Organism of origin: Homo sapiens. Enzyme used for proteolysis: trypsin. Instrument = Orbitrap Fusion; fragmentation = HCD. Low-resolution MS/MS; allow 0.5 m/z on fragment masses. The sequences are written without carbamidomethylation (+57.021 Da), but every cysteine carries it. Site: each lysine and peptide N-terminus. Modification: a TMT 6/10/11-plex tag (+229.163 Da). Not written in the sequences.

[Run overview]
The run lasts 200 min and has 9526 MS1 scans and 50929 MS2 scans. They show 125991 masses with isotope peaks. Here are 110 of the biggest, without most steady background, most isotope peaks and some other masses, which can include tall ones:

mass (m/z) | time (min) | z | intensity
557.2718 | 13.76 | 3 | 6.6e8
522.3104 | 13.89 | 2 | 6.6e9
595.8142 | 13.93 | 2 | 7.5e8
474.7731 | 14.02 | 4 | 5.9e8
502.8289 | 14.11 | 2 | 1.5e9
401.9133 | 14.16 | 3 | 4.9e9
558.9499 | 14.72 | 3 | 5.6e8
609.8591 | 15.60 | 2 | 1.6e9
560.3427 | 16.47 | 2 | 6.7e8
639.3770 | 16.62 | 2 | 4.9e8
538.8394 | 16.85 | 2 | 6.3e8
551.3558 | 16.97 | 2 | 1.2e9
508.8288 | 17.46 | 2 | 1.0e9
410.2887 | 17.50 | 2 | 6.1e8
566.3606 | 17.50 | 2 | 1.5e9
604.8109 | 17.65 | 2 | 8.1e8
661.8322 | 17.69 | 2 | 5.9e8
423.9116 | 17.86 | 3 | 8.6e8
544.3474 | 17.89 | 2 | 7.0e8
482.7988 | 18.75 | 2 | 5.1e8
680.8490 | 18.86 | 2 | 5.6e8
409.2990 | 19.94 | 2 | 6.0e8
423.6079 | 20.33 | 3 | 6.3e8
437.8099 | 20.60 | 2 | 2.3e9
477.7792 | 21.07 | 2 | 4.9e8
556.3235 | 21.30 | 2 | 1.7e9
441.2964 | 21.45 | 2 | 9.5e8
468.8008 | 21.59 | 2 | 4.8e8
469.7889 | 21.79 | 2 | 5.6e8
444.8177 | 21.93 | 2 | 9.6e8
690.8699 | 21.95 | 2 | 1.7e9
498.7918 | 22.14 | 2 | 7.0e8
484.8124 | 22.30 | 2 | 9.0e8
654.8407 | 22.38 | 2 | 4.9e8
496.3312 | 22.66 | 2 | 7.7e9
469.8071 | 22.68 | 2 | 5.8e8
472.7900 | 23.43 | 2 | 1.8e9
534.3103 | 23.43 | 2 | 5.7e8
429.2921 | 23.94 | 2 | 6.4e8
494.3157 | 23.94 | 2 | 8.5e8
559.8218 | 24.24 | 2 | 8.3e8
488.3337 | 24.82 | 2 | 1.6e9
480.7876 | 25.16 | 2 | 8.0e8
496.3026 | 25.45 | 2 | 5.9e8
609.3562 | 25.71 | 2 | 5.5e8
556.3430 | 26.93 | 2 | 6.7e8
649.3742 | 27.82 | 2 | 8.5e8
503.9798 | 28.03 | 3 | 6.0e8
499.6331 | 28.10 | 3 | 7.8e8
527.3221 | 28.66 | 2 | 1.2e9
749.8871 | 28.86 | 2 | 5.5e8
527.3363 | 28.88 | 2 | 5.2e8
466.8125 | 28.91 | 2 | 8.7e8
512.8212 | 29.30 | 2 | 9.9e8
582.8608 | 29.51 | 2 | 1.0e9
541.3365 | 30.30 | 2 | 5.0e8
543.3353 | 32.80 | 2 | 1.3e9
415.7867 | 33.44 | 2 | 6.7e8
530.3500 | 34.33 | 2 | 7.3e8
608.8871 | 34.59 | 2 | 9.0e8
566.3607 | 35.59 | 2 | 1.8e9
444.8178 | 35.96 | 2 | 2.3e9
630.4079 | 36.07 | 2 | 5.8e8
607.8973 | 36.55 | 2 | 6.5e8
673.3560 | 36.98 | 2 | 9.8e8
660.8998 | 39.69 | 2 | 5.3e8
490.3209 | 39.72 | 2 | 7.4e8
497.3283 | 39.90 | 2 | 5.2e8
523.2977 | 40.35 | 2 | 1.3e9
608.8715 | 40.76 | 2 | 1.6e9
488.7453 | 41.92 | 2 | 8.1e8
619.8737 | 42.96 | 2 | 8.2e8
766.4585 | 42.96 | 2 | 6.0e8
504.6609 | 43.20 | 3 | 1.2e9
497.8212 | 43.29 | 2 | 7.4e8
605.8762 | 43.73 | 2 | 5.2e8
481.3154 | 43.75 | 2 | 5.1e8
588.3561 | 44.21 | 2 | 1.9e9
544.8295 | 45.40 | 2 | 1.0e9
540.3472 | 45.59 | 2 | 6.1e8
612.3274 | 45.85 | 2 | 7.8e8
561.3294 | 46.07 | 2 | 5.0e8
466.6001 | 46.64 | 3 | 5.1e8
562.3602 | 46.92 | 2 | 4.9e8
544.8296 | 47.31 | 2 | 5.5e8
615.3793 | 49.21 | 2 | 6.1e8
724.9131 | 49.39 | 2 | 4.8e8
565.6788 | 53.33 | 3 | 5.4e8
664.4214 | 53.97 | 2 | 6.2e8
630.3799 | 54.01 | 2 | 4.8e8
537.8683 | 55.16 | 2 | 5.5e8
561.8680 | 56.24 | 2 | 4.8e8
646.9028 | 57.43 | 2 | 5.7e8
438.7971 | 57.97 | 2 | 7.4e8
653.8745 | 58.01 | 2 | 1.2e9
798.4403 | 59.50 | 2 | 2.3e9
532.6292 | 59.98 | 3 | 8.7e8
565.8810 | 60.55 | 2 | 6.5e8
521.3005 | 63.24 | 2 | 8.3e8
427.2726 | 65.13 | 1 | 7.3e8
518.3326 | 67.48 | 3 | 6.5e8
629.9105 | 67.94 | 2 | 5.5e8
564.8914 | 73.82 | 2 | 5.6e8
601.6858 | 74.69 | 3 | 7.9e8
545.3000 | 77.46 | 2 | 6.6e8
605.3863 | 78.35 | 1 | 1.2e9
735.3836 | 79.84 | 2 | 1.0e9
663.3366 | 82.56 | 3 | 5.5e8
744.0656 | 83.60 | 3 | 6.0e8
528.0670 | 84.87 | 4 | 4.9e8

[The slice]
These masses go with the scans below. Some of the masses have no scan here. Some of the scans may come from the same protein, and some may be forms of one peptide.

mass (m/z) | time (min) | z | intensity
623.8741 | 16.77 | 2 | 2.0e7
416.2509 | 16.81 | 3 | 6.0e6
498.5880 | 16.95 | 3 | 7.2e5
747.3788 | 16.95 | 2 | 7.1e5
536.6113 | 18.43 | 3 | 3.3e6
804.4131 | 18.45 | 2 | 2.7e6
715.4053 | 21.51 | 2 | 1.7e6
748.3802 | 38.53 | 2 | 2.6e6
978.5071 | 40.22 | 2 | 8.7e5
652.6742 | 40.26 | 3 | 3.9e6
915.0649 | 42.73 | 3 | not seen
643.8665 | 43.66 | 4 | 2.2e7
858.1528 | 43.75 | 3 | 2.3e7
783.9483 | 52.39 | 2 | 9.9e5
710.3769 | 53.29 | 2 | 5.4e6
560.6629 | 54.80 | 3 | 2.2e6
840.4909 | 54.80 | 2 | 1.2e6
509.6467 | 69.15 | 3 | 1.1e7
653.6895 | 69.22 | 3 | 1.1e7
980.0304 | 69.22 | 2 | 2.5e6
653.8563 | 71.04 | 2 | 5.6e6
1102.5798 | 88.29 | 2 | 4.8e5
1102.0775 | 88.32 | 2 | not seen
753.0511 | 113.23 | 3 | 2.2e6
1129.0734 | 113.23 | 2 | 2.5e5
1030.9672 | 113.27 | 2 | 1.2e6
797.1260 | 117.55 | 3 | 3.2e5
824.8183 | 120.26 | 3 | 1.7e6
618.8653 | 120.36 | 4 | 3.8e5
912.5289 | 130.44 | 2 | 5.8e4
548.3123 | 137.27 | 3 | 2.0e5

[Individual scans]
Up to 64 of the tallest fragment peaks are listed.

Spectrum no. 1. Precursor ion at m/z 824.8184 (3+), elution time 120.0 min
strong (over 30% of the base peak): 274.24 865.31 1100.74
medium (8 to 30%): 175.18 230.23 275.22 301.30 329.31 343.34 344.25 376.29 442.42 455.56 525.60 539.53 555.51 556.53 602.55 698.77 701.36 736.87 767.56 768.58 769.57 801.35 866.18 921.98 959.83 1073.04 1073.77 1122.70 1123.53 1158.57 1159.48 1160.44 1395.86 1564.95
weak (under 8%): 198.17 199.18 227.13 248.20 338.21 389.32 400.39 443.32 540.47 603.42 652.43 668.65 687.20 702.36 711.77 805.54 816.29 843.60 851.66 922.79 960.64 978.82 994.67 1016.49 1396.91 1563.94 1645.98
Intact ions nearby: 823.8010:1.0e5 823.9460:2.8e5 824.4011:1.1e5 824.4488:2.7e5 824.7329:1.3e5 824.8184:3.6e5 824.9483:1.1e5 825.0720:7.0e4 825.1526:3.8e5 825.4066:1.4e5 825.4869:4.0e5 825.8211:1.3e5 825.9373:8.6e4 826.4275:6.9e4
Suggested sequence: VLLPTRPAPPTVEQILEDVR (confidence 99%)
From: UPF0449 protein C19orf25 (C19orf25, Q9UFG5)
Ion assignments: 175.18 [y1], 274.24 [y2], 301.30 [a1], 329.31 [b1], 389.32 [y3], 442.42 [b2], 443.32 [b2 13C], 455.56 [b6^2], 539.53 [b8^2], 555.51 [b3], 556.53 [b3 13C], 652.43 [b4], 687.20 [b11^2], 698.77 [y12^2], 736.87 [b12^2], 801.35 [b13^2], 851.66 [y15-18^2], 865.31 [b14^2], 921.98 [b15^2], 959.83 [y17^2], 1016.49 [y18^2], 1073.04 [y19^2], 1100.74 [y9], 1395.86 [y12], 1396.91 [y12 13C], 1563.94 [y14]

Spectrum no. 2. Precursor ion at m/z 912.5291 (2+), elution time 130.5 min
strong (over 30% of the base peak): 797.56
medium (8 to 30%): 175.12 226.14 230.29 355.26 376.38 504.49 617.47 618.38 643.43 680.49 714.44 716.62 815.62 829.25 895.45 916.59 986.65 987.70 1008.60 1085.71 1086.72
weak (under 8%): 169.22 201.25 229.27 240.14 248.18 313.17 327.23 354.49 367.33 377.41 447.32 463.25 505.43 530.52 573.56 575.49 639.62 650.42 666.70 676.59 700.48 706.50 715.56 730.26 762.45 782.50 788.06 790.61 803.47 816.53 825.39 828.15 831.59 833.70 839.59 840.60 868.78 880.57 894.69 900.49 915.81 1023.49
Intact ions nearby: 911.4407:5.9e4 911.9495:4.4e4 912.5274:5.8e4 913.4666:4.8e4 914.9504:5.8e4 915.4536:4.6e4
Suggested sequence: none found

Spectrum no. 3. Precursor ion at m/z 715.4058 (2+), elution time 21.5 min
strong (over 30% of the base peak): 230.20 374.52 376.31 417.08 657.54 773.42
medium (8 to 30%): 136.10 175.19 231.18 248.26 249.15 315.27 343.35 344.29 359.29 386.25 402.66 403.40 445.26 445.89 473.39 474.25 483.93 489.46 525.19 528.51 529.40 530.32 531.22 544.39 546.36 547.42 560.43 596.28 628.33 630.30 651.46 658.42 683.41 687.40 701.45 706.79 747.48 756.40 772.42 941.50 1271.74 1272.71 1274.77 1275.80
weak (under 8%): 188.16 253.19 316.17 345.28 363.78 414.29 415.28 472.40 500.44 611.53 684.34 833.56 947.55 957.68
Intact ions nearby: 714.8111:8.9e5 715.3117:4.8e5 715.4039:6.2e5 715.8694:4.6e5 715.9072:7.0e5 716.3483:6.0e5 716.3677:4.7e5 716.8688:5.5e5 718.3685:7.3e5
Suggested sequence: NEANDPALK (confidence 99%)
From: Tyrosine-protein kinase SYK (SYK, P43405)
Ion assignments: 344.29 [b1], 359.29 [y1-17], 376.31 [y1], 445.26 [a2], 472.40 [y2-17], 473.39 [b2], 489.46 [y2], 544.39 [b3], 560.43 [y3], 657.54 [y4], 658.42 [b4], 756.40 [b5-17], 772.42 [y5], 773.42 [b5], 941.50 [b7], 957.68 [y7]

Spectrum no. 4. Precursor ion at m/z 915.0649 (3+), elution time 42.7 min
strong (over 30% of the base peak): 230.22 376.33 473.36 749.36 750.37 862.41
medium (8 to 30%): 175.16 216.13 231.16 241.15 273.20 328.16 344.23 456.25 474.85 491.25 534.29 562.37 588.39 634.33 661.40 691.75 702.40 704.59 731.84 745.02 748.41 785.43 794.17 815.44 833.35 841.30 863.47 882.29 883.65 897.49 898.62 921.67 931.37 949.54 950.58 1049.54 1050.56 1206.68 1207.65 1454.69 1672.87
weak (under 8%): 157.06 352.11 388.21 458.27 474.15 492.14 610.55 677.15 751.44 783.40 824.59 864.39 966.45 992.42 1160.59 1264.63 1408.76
Suggested sequence: GTMDDISQEEGSSQGEDSVSGS(fo)QR (confidence 60%); or GTMDDISQEEGSSQGEDSVS(fo)GSQR (confidence 15%); or GTMDDISQEEGSSQGEDS(fo)VSGSQR (confidence 10%)
Too few site-determining ions to place the modification firmly.
From: Structural maintenance of chromosomes protein 1A (SMC1A, Q14683)
Ion assignments, assuming the first: 157.06 [y1-18], 175.16 [y1], 388.21 [b2], 458.27 [y4-17], 491.25 [a3], 562.37 [y5], 634.33 [b4], 661.40 [y6], 748.41 [y7], 749.36 [b5], 750.37 [b5 13C], 862.41 [b6], 863.47 [y8], 864.39 [y8 13C], 949.54 [b7], 950.58 [b7 13C], 992.42 [y9], 1049.54 [y10], 1050.56 [y10 13C], 1160.59 [y11-17], 1206.68 [b9], 1207.65 [b9 13C], 1264.63 [y12], 1408.76 [y14]

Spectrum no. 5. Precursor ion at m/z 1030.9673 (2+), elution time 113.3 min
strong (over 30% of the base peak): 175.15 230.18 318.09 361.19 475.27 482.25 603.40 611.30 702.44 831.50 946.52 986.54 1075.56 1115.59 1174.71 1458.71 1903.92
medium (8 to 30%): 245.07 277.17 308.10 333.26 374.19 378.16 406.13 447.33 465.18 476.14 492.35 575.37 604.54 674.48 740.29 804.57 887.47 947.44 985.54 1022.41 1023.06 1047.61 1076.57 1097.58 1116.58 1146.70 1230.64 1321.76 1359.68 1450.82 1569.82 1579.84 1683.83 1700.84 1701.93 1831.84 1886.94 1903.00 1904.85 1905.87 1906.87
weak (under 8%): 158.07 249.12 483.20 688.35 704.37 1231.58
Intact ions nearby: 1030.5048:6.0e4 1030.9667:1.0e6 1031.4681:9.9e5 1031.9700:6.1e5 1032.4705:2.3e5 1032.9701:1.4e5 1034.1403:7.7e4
Suggested sequence: MNQVEDEVFEEFCR (confidence 99%)
From: Structural maintenance of chromosomes protein 1A (SMC1A, Q14683)
Ion assignments: 158.07 [y1-17], 175.15 [y1], 333.26 [a1], 361.19 [b1], 447.33 [a2], 465.18 [y3-17], 475.27 [b2], 476.14 [b2 13C], 482.25 [y3], 483.20 [y3 13C], 575.37 [a3], 603.40 [b3], 604.54 [b3 13C], 611.30 [y4], 674.48 [a4], 702.44 [b4], 740.29 [y5], 831.50 [b5], 887.47 [y6], 946.52 [b6], 947.44 [b6 13C], 986.54 [y7], 1047.61 [a7], 1075.56 [b7], 1076.57 [b7 13C], 1097.58 [y8-18], 1115.59 [y8], 1116.58 [y8 13C], 1174.71 [b8], 1230.64 [y9], 1231.58 [y9 13C], 1321.76 [b9], 1359.68 [y10], 1450.82 [b10], 1458.71 [y11], 1569.82 [y12-17], 1579.84 [b11], 1683.83 [y13-17], 1700.84 [y13], 1701.93 [y13 13C], 1886.94 [b13]

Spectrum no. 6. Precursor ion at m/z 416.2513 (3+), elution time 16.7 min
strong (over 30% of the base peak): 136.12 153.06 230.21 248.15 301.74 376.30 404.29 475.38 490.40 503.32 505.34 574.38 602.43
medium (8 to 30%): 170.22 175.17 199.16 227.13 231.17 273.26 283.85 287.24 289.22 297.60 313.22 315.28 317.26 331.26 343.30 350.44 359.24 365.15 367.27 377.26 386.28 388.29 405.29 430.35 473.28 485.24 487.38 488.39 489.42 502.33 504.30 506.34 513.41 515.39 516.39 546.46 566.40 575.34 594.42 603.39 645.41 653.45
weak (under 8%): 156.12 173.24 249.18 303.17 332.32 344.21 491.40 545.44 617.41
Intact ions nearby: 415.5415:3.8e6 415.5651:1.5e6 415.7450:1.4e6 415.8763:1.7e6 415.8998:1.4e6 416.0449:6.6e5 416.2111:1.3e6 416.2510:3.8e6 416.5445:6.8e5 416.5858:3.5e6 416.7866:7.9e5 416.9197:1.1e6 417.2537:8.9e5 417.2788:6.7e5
Suggested sequence: SSVAAPEK (confidence 99%)
From: Protein SCAF11 (SCAF11, Q99590)
Ion assignments: 289.22 [a1], 301.74 [y3^2], 317.26 [b1], 359.24 [y1-17], 376.30 [y1], 377.26 [y1 13C], 386.28 [b2-18], 404.29 [b2], 405.29 [b2 13C], 475.38 [a3], 487.38 [y2-18], 488.39 [y2-18 13C], 503.32 [b3], 504.30 [b3 13C], 505.34 [y2], 506.34 [y2 13C], 574.38 [b4], 575.34 [b4 13C], 602.43 [y3], 603.39 [y3 13C], 645.41 [b5]

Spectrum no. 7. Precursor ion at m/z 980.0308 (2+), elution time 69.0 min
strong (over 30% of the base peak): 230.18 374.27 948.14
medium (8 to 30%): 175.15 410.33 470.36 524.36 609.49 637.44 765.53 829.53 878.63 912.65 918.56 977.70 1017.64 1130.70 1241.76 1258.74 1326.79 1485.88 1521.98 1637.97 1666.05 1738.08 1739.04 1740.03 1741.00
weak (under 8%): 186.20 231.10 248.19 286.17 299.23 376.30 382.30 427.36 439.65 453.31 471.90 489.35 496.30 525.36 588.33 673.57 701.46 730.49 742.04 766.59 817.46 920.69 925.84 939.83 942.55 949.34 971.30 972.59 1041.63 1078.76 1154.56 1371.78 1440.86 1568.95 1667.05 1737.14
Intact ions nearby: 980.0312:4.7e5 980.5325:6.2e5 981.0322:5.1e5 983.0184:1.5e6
Suggested sequence: PM(ox)NIQLVTSQIDAQR (confidence 99%)
From: THO complex subunit 4 (ALYREF, Q86V81)
Ion assignments: 175.15 [y1], 286.17 [y2-17], 299.23 [a1], 374.27 [y3], 489.35 [y4], 588.33 [b3], 673.57 [a4], 701.46 [b4], 730.49 [y6], 817.46 [y7], 829.53 [b5], 918.56 [y8], 942.55 [b6], 971.30 [parent-18^2], 1017.64 [y9], 1041.63 [b7], 1130.70 [y10], 1241.76 [y11-17], 1258.74 [y11], 1371.78 [y12], 1485.88 [y13], 1568.95 [b12-17]

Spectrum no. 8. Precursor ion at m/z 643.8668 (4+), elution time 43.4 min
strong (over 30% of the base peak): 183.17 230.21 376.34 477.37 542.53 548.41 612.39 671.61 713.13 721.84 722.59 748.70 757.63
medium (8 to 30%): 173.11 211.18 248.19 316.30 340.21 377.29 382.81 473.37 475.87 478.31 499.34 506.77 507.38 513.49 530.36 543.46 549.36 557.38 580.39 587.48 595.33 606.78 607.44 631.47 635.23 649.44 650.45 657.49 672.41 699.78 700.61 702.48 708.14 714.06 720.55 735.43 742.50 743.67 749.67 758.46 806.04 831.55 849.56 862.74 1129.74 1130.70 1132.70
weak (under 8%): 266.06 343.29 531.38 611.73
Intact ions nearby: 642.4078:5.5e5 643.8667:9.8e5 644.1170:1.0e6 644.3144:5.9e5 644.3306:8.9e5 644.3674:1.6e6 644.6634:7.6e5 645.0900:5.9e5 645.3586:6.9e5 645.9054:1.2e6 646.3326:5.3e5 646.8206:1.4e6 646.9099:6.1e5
Suggested sequence: KPAEQAEETAPIEATATK (confidence 99%)
From: Mitochondrial intermembrane space import and assembly protein 40 (CHCHD4, Q8N4Q1)
Ion assignments: 376.34 [y1], 377.29 [y1 13C], 477.37 [y2], 478.31 [y2 13C], 506.77 [b5^2], 530.36 [y3-18 or y8^2], 542.53 [b6^2], 548.41 [y3], 549.36 [y3 13C], 587.48 [b1], 631.47 [y4-18], 649.44 [y4], 650.45 [y4 13C], 671.61 [b8^2], 702.48 [y5-18], 713.13 [b9-18^2], 720.55 [y5], 721.84 [b9^2], 748.70 [b10-18^2], 757.63 [b10^2], 806.04 [b11^2], 831.55 [y6-18], 849.56 [y6], 862.74 [b12^2]

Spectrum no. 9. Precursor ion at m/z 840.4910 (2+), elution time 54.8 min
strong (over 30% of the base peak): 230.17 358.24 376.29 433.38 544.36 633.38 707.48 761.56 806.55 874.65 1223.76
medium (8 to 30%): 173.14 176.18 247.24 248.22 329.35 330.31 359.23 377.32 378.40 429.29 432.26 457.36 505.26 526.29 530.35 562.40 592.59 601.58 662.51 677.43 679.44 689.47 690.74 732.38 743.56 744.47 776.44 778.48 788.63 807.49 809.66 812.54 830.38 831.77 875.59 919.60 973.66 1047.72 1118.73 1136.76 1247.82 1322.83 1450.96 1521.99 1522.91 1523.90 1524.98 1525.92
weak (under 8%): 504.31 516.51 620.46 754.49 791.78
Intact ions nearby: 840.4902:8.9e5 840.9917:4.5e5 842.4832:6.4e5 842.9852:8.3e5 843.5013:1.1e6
Suggested sequence: QVSYVIQAEGK (confidence 99%)
From: Disintegrin and metalloproteinase domain-containing protein 9 (ADAM9, Q13443)
Ion assignments: 330.31 [a1], 358.24 [b1], 359.23 [b1 13C], 376.29 [y1], 377.32 [y1 13C], 429.29 [a2], 433.38 [y2], 457.36 [b2], 516.51 [a3], 526.29 [b3-18], 544.36 [b3], 562.40 [y3], 633.38 [y4], 679.44 [a4], 689.47 [b4-18], 707.48 [b4], 744.47 [y5-17], 761.56 [y5], 806.55 [b5], 807.49 [b5 13C], 831.77 [parent-18^2], 874.65 [y6], 875.59 [y6 13C], 919.60 [b6], 973.66 [y7], 1047.72 [b7], 1118.73 [b8], 1136.76 [y8], 1223.76 [y9], 1247.82 [b9], 1322.83 [y10]

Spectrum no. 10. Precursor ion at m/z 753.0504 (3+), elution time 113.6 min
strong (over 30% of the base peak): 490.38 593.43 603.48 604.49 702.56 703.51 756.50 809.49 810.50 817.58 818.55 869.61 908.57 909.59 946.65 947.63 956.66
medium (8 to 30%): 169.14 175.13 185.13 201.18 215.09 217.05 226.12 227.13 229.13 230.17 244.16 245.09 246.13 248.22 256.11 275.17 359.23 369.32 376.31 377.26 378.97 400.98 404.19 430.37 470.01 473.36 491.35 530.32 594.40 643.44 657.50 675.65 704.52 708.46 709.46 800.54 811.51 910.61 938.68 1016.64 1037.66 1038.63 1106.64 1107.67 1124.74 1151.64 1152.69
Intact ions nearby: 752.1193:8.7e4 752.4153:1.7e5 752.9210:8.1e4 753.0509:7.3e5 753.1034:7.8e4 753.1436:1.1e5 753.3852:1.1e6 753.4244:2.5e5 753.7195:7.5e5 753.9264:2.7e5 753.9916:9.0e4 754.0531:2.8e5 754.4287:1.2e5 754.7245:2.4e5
Suggested sequence: FILVDECNEVTDYAIAR (confidence 99%)
From: DNA replication licensing factor MCM6 (MCM6, Q14566)
Ion assignments: 175.13 [y1], 359.23 [y3], 430.37 [y4], 490.38 [b2], 491.35 [b2 13C], 593.43 [y5], 594.40 [y5 13C], 603.48 [b3], 604.49 [b3 13C], 675.65 [b9^2], 702.56 [b4], 703.51 [b4 13C], 708.46 [y6], 709.46 [y6 13C], 809.49 [y7], 810.50 [y7 13C], 817.58 [b5], 818.55 [b5 13C], 908.57 [y8], 946.65 [b6], 947.63 [b6 13C], 1037.66 [y9], 1038.63 [y9 13C], 1106.64 [b7], 1151.64 [y10], 1152.69 [y10 13C]

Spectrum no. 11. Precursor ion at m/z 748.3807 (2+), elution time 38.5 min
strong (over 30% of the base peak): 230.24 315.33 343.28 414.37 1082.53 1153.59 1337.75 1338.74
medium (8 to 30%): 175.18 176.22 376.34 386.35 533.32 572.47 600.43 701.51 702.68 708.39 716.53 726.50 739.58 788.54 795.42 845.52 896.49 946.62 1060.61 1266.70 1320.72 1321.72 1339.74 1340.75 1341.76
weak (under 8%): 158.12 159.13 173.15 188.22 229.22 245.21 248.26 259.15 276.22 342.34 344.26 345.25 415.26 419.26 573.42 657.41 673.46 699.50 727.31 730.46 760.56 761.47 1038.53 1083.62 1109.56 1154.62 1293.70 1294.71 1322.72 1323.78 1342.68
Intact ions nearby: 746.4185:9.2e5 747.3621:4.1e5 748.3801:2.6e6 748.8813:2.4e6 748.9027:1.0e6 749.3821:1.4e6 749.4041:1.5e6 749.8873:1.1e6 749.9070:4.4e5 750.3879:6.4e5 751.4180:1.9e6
Suggested sequence: LAWTSGTNCTR (confidence 99%)
From: Non-selective voltage-gated ion channel VDAC2 (VDAC2, P45880)
Ion assignments: 158.12 [y1-17], 175.18 [y1], 259.15 [y2-17], 276.22 [y2], 315.33 [a1], 343.28 [b1], 386.35 [a2], 414.37 [b2], 415.26 [b2 13C], 419.26 [y3-17], 533.32 [y4-17], 572.47 [a3], 600.43 [b3], 673.46 [a4], 701.51 [b4], 702.68 [b4 13C], 708.39 [y6], 739.58 [parent-18^2], 760.56 [a5], 788.54 [b5], 795.42 [y7], 845.52 [b6], 896.49 [y8], 946.62 [b7], 1060.61 [b8], 1082.53 [y9], 1083.62 [y9 13C], 1153.59 [y10], 1154.62 [y10 13C], 1293.70 [a10], 1321.72 [b10], 1322.72 [b10 13C]

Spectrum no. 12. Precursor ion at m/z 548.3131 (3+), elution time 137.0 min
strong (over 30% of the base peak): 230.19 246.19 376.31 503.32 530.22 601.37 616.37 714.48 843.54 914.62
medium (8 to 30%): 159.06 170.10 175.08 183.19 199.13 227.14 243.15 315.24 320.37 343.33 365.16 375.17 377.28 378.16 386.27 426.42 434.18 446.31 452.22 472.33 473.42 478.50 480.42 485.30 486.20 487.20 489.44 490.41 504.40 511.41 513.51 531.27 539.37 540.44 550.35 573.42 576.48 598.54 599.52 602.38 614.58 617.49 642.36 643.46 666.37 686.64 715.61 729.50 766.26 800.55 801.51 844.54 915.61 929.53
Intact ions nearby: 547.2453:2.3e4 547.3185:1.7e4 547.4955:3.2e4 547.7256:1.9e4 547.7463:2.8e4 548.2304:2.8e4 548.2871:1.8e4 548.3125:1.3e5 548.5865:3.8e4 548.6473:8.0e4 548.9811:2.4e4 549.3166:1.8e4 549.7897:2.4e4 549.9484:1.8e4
Suggested sequence: IEELEALLQEAR (confidence 99%)
From: Kinesin-like protein KIF20A (KIF20A, O95235)
Ion assignments: 175.08 [y1], 246.19 [y2], 343.33 [b1], 375.17 [y3], 472.33 [b2], 485.30 [y4-18], 503.32 [y4], 504.40 [y4 13C], 573.42 [a3], 601.37 [b3], 602.38 [b3 13C], 616.37 [y5], 617.49 [y5 13C], 714.48 [b4], 715.61 [b4 13C], 729.50 [y6], 800.55 [y7], 801.51 [y7 13C], 843.54 [b5], 844.54 [b5 13C], 914.62 [b6], 915.61 [b6 13C], 929.53 [y8]

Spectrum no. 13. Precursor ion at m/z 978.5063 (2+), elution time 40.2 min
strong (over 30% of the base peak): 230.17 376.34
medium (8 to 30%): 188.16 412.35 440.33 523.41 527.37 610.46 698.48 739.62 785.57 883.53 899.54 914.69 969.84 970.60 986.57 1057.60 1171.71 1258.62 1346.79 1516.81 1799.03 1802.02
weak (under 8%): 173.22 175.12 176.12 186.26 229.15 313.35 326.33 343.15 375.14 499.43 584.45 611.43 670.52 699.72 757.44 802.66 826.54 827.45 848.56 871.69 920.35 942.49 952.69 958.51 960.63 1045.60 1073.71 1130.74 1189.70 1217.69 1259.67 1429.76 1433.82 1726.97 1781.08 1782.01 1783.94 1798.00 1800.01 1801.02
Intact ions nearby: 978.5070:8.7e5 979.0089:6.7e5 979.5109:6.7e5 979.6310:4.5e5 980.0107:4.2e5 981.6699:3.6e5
Suggested sequence: PLSGNSNSSGSESFK (confidence 99%)
From: Protein SCAF11 (SCAF11, Q99590)
Ion assignments: 376.34 [y1], 412.35 [a2], 440.33 [b2], 499.43 [a3], 523.41 [y2], 527.37 [b3], 584.45 [b4], 610.46 [y3], 611.43 [y3 13C], 670.52 [a5], 698.48 [b5], 739.62 [y4], 757.44 [a6], 785.57 [b6], 826.54 [y5], 883.53 [y6], 899.54 [b7], 952.69 [y7-18], 958.51 [a8], 969.84 [parent-18^2], 970.60 [y7], 986.57 [b8], 1045.60 [a9], 1057.60 [y8], 1073.71 [b9], 1130.74 [b10], 1171.71 [y9], 1189.70 [a11], 1217.69 [b11], 1258.62 [y10], 1259.67 [y10 13C], 1346.79 [b12], 1429.76 [y12], 1433.82 [b13], 1516.81 [y13]

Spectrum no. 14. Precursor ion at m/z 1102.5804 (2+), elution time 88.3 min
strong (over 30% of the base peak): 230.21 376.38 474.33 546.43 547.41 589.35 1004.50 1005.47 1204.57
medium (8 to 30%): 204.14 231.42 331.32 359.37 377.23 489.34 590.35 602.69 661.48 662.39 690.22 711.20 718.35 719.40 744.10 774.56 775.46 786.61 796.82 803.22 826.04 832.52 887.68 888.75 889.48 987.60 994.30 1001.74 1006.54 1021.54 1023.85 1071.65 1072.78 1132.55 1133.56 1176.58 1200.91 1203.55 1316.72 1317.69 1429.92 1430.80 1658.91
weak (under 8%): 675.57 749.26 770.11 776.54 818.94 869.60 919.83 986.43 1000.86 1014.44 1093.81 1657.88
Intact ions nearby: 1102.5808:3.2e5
Suggested sequence: EDDEGGGDQAIILDGIK isolated at M+1 (confidence 98%)
From: Exosome complex component RRP45 (EXOSC9, Q06265)
Ion assignments: 331.32 [a1], 359.37 [b1 or y1-17], 376.38 [y1], 377.23 [y1 13C], 474.33 [b2], 489.34 [y2], 546.43 [y3], 547.41 [y3 13C], 589.35 [b3], 590.35 [b3 13C], 661.48 [y4], 718.35 [b4], 774.56 [y5], 775.46 [b5], 776.54 [b5 13C], 832.52 [b6], 869.60 [y6-18], 887.68 [y6], 888.75 [y6 13C], 889.48 [b7], 986.43 [b8-18], 1000.86 [y7], 1004.50 [b8], 1005.47 [b8 13C], 1071.65 [y8], 1072.78 [y8 13C], 1132.55 [b9], 1133.56 [b9 13C], 1203.55 [b10], 1316.72 [b11], 1657.88 [b14]

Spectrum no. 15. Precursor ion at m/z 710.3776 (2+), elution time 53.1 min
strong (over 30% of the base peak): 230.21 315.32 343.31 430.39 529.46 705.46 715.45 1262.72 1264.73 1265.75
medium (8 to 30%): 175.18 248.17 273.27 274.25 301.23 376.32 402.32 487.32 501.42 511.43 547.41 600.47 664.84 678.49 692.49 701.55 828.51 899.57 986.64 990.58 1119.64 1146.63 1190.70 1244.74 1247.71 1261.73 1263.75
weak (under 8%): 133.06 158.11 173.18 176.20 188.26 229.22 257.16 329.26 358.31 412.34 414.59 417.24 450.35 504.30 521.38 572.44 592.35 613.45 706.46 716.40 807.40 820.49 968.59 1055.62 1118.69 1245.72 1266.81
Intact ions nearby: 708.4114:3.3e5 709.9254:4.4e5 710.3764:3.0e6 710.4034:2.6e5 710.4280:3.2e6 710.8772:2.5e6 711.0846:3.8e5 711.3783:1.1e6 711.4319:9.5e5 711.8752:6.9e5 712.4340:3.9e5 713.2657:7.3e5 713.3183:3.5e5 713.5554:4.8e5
Suggested sequence: AEGLDLASCVR (confidence 99%)
From: ATP-dependent RNA helicase DDX55 (DDX55, Q8NHQ9)
Ion assignments: 158.11 [y1-17], 175.18 [y1], 257.16 [y2-17], 273.27 [a1], 274.25 [y2], 301.23 [b1], 402.32 [a2], 412.34 [b2-18], 417.24 [y3-17], 430.39 [b2], 487.32 [b3], 504.30 [y4-17], 521.38 [y4], 572.44 [a4], 592.35 [y5], 600.47 [b4], 701.55 [parent-18^2], 705.46 [y6], 706.46 [y6 13C], 715.45 [b5], 716.40 [b5 13C], 820.49 [y7], 828.51 [b6], 899.57 [b7], 968.59 [b8-18], 986.64 [b8], 990.58 [y9], 1118.69 [a9], 1119.64 [y10], 1146.63 [b9], 1245.72 [b10]

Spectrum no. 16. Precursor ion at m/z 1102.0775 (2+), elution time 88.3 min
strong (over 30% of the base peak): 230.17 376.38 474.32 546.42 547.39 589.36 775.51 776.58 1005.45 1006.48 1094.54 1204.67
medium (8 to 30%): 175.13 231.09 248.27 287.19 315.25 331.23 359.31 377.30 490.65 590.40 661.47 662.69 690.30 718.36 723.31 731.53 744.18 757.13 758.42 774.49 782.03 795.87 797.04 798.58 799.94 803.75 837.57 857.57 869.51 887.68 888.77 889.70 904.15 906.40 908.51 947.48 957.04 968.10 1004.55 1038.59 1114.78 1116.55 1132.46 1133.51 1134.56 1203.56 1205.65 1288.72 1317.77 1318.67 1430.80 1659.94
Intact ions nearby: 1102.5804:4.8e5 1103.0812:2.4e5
Suggested sequence: EDDEGGGDQAIILDGIK (confidence 99%)
From: Exosome complex component RRP45 (EXOSC9, Q06265)
Ion assignments: 331.23 [a1], 359.31 [b1], 376.38 [y1], 377.30 [y1 13C], 474.32 [b2], 546.42 [y3], 589.36 [b3], 590.40 [b3 13C], 661.47 [y4], 690.30 [a4], 718.36 [b4], 758.42 [b5-17], 774.49 [y5], 775.51 [b5], 887.68 [y6], 1004.55 [b8], 1132.46 [b9], 1203.56 [b10]

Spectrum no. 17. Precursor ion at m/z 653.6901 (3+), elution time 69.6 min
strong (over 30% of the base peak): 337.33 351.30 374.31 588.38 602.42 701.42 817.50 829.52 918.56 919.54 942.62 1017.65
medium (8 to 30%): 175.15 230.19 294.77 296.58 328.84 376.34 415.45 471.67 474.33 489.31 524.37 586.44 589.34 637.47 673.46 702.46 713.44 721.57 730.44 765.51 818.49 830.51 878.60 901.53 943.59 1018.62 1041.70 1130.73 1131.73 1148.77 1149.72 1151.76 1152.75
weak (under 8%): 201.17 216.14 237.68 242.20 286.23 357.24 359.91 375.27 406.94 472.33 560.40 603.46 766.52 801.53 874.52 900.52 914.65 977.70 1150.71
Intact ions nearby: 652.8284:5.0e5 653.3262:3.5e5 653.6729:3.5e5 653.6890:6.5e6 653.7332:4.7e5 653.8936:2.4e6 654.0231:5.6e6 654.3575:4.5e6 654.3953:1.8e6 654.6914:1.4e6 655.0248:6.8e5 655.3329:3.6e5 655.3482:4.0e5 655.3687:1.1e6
The same neutral mass as scan 7, in a different charge state. Recurring here: that scan's y1, y3, y4, y6, y7, y8, y9 and y10.
Suggested sequence: PM(ox)NIQLVTSQIDAQR (confidence 99%)
From: THO complex subunit 4 (ALYREF, Q86V81)
Ion assignments: 175.15 [y1], 237.68 [b2^2], 286.23 [y2-17], 294.77 [b3^2], 351.30 [b4^2], 357.24 [y3-17], 374.31 [y3], 375.27 [y3 13C], 415.45 [b5^2], 472.33 [y4-17], 474.33 [b2], 489.31 [y4], 560.40 [a3], 588.38 [b3], 589.34 [b3 13C], 602.42 [y5], 603.46 [y5 13C], 673.46 [a4], 701.42 [b4], 702.46 [b4 13C], 713.44 [y6-17], 730.44 [y6], 801.53 [a5], 817.50 [y7], 818.49 [y7 13C], 829.52 [b5], 830.51 [b5 13C], 900.52 [y8-18], 901.53 [y8-17], 914.65 [a6], 918.56 [y8], 919.54 [y8 13C], 942.62 [b6], 943.59 [b6 13C], 1017.65 [y9], 1018.62 [y9 13C], 1041.70 [b7], 1130.73 [y10], 1131.73 [y10 13C]

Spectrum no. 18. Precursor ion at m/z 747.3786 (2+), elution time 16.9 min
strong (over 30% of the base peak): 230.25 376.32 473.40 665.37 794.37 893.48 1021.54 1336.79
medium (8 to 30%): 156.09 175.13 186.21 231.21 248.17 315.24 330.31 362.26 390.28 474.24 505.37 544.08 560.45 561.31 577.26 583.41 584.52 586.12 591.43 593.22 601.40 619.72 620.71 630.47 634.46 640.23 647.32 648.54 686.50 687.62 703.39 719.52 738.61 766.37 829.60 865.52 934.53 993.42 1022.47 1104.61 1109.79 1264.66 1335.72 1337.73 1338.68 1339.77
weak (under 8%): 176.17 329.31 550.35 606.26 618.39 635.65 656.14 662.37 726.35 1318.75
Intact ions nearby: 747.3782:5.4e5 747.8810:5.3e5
Suggested sequence: CCDEVQPK (confidence 99%)
From: DNA replication licensing factor MCM6 (MCM6, Q14566)
Ion assignments: 362.26 [a1], 376.32 [y1], 390.28 [b1], 473.40 [y2], 474.24 [y2 13C], 550.35 [b2], 583.41 [y3-18], 584.52 [y3-17], 601.40 [y3], 647.32 [b3-18], 665.37 [b3], 738.61 [parent-18^2], 766.37 [a4], 794.37 [b4], 829.60 [y5], 893.48 [b5], 1021.54 [b6], 1022.47 [b6 13C], 1104.61 [y7]

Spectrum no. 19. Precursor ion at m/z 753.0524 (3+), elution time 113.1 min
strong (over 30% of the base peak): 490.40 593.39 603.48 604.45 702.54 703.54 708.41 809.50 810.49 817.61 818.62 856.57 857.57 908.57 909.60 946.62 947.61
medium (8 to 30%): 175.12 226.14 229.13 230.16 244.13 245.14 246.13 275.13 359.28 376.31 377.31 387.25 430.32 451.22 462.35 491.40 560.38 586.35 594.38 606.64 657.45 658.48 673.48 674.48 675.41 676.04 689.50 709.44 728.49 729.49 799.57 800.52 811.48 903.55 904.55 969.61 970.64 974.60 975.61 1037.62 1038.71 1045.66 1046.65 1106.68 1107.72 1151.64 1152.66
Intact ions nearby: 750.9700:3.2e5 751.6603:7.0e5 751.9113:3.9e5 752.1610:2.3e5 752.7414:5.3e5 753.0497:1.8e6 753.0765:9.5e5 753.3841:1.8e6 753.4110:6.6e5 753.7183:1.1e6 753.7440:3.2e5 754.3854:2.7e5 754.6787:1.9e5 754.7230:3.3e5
The same precursor as scan 10. Recurring here: scan 10's y3, y4, y5, y6, y7, y8, y9 and y10.
Suggested sequence: FILVDECNEVTDYAIAR (confidence 99%)
From: DNA replication licensing factor MCM6 (MCM6, Q14566)
Ion assignments: 175.12 [y1], 246.13 [y2], 359.28 [y3], 377.31 [b1], 430.32 [y4], 462.35 [a2], 490.40 [b2], 491.40 [b2 13C], 593.39 [y5], 594.38 [y5 13C], 603.48 [b3], 604.45 [b3 13C], 675.41 [b9^2], 702.54 [b4], 703.54 [b4 13C], 708.41 [y6], 709.44 [y6 13C], 799.57 [b5-18], 809.50 [y7], 810.49 [y7 13C], 817.61 [b5], 908.57 [y8], 909.60 [y8 13C], 946.62 [b6], 947.61 [b6 13C], 1037.62 [y9], 1038.71 [y9 13C], 1106.68 [b7], 1151.64 [y10]

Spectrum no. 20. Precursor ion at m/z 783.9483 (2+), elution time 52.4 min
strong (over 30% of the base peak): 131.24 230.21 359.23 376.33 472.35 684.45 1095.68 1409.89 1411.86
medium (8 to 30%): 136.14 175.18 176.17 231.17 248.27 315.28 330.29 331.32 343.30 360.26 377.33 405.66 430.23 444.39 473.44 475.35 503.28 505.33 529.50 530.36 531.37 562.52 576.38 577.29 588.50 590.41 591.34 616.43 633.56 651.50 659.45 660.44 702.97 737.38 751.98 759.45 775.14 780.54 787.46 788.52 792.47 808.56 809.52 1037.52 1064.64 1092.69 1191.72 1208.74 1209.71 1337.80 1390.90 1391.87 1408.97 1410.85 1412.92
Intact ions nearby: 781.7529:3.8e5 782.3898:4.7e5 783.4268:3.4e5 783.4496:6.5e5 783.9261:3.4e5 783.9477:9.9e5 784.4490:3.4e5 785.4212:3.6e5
Suggested sequence: ELGSGNFGTVK (confidence 99%)
From: Tyrosine-protein kinase SYK (SYK, P43405)
Ion assignments: 331.32 [a1], 359.23 [b1], 360.26 [b1 13C], 376.33 [y1], 377.33 [y1 13C], 444.39 [a2], 472.35 [b2], 475.35 [y2], 529.50 [b3], 576.38 [y3], 588.50 [a4], 616.43 [b4], 633.56 [y4], 759.45 [a6], 775.14 [parent-18^2], 780.54 [y5], 787.46 [b6], 788.52 [b6 13C], 1064.64 [a9], 1092.69 [b9], 1095.68 [y9], 1191.72 [b10], 1208.74 [y10], 1209.71 [y10 13C]

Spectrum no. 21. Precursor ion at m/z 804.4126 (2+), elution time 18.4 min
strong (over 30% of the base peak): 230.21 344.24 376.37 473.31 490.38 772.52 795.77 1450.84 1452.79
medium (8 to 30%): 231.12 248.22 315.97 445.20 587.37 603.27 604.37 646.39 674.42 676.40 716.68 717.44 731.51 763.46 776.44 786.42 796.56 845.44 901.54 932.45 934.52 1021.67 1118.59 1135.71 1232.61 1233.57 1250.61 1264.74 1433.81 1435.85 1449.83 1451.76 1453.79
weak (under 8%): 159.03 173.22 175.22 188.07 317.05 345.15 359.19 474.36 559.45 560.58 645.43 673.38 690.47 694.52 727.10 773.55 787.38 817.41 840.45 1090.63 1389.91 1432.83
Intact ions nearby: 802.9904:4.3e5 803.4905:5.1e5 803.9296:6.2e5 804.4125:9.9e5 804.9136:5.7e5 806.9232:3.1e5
Suggested sequence: NENSGNSWNK (confidence 99%)
From: Protein SCAF11 (SCAF11, Q99590)
Ion assignments: 159.03 [imm(W)], 344.24 [b1], 376.37 [y1], 445.20 [a2], 473.31 [b2], 474.36 [b2 13C], 490.38 [y2], 587.37 [b3], 646.39 [a4], 674.42 [b4], 676.40 [y3], 731.51 [b5], 763.46 [y4], 795.77 [parent-18^2], 817.41 [a6], 845.44 [b6], 932.45 [b7], 934.52 [y6], 1021.67 [y7], 1090.63 [a8], 1118.59 [b8], 1135.71 [y8], 1232.61 [b9], 1264.74 [y9]

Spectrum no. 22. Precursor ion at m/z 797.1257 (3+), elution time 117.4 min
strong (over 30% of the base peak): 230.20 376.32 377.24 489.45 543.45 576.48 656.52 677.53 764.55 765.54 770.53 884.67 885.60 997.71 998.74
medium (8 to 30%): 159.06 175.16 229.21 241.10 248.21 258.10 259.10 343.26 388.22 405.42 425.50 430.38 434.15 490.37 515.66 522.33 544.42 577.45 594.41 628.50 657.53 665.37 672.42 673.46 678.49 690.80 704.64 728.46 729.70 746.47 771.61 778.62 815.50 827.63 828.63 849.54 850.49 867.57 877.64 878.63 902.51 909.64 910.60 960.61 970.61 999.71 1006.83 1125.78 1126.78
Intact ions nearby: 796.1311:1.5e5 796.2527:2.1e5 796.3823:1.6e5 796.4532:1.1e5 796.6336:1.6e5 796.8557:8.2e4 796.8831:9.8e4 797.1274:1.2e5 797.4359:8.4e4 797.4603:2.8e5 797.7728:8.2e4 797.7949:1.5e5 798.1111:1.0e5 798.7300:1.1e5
Suggested sequence: LSLLNGGLQEEELSTSLK (confidence 99%)
From: Kinesin-like protein KIF20A (KIF20A, O95235)
Ion assignments: 343.26 [b1], 376.32 [y1], 377.24 [y1 13C], 430.38 [b2], 489.45 [y2], 490.37 [y2 13C], 543.45 [b3], 544.42 [b3 13C], 576.48 [y3], 577.45 [y3 13C], 656.52 [b4], 657.53 [b4 13C], 677.53 [y4], 678.49 [y4 13C], 764.55 [y5], 765.54 [y5 13C], 770.53 [b5], 827.63 [b6], 867.57 [y14^2 or b7-17], 877.64 [y6], 878.63 [y6 13C], 884.67 [b7], 885.60 [b7 13C], 997.71 [b8], 998.74 [b17-18^2], 1125.78 [b9]

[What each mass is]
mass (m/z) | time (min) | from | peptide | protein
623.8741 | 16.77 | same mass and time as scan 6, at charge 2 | SSVAAPEK | SCAF11
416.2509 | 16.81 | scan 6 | SSVAAPEK | SCAF11
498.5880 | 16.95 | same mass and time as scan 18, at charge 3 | CCDEVQPK | MCM6
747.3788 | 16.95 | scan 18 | CCDEVQPK | MCM6
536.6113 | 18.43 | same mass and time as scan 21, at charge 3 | NENSGNSWNK | SCAF11
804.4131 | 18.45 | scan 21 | NENSGNSWNK | SCAF11
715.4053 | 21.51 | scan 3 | NEANDPALK | SYK
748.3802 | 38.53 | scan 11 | LAWTSGTNCTR | VDAC2
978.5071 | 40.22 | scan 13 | PLSGNSNSSGSESFK | SCAF11
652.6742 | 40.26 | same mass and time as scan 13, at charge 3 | PLSGNSNSSGSESFK | SCAF11
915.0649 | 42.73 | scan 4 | GTMDDISQEEGSSQGEDSVSGS(fo)QR (site uncertain) | SMC1A
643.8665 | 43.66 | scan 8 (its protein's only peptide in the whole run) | KPAEQAEETAPIEATATK | CHCHD4 (rests on one peptide)
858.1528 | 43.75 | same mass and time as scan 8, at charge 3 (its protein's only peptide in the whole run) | KPAEQAEETAPIEATATK | CHCHD4 (rests on one peptide)
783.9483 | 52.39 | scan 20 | ELGSGNFGTVK | SYK
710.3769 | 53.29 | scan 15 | AEGLDLASCVR | DDX55
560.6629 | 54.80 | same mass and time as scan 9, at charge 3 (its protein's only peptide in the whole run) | QVSYVIQAEGK | ADAM9 (rests on one peptide)
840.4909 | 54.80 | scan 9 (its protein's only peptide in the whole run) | QVSYVIQAEGK | ADAM9 (rests on one peptide)
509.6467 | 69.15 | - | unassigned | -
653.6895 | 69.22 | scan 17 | PM(ox)NIQLVTSQIDAQR | ALYREF
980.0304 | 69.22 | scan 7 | PM(ox)NIQLVTSQIDAQR | ALYREF
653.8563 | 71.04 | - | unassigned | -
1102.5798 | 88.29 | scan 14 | EDDEGGGDQAIILDGIK isolated at M+1 | EXOSC9
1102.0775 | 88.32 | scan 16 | EDDEGGGDQAIILDGIK | EXOSC9
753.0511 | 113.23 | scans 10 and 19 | FILVDECNEVTDYAIAR | MCM6
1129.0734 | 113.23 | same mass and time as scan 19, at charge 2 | FILVDECNEVTDYAIAR | MCM6
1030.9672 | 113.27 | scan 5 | MNQVEDEVFEEFCR | SMC1A
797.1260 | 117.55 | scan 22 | LSLLNGGLQEEELSTSLK | KIF20A
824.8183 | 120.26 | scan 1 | VLLPTRPAPPTVEQILEDVR | C19orf25
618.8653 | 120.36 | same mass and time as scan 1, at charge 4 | VLLPTRPAPPTVEQILEDVR | C19orf25
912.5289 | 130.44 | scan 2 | unassigned | -
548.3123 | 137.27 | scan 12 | IEELEALLQEAR | KIF20A

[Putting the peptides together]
- Scans 3 and 20: 2 peptides of Tyrosine-protein kinase SYK (SYK, P43405). These scans cover residues 376-386 and 406-414 of its 635 residues.
- Scans 4 and 5: 2 peptides of Structural maintenance of chromosomes protein 1A (SMC1A, Q14683). These scans cover residues 769-782 and 945-968 of its 1233 residues.
- Scans 6, 13 and 21: 3 peptides of Protein SCAF11 (SCAF11, Q99590). These scans cover residues 392-399, 1052-1061 and 1102-1116 of its 1463 residues.
- Scans 10, 18 and 19: 2 peptides of DNA replication licensing factor MCM6 (MCM6, Q14566). These scans cover residues 534-550 and 636-643 of its 821 residues.
- Scans 12 and 22: 2 peptides of Kinesin-like protein KIF20A (KIF20A, O95235). These scans cover residues 225-242 and 648-659 of its 890 residues.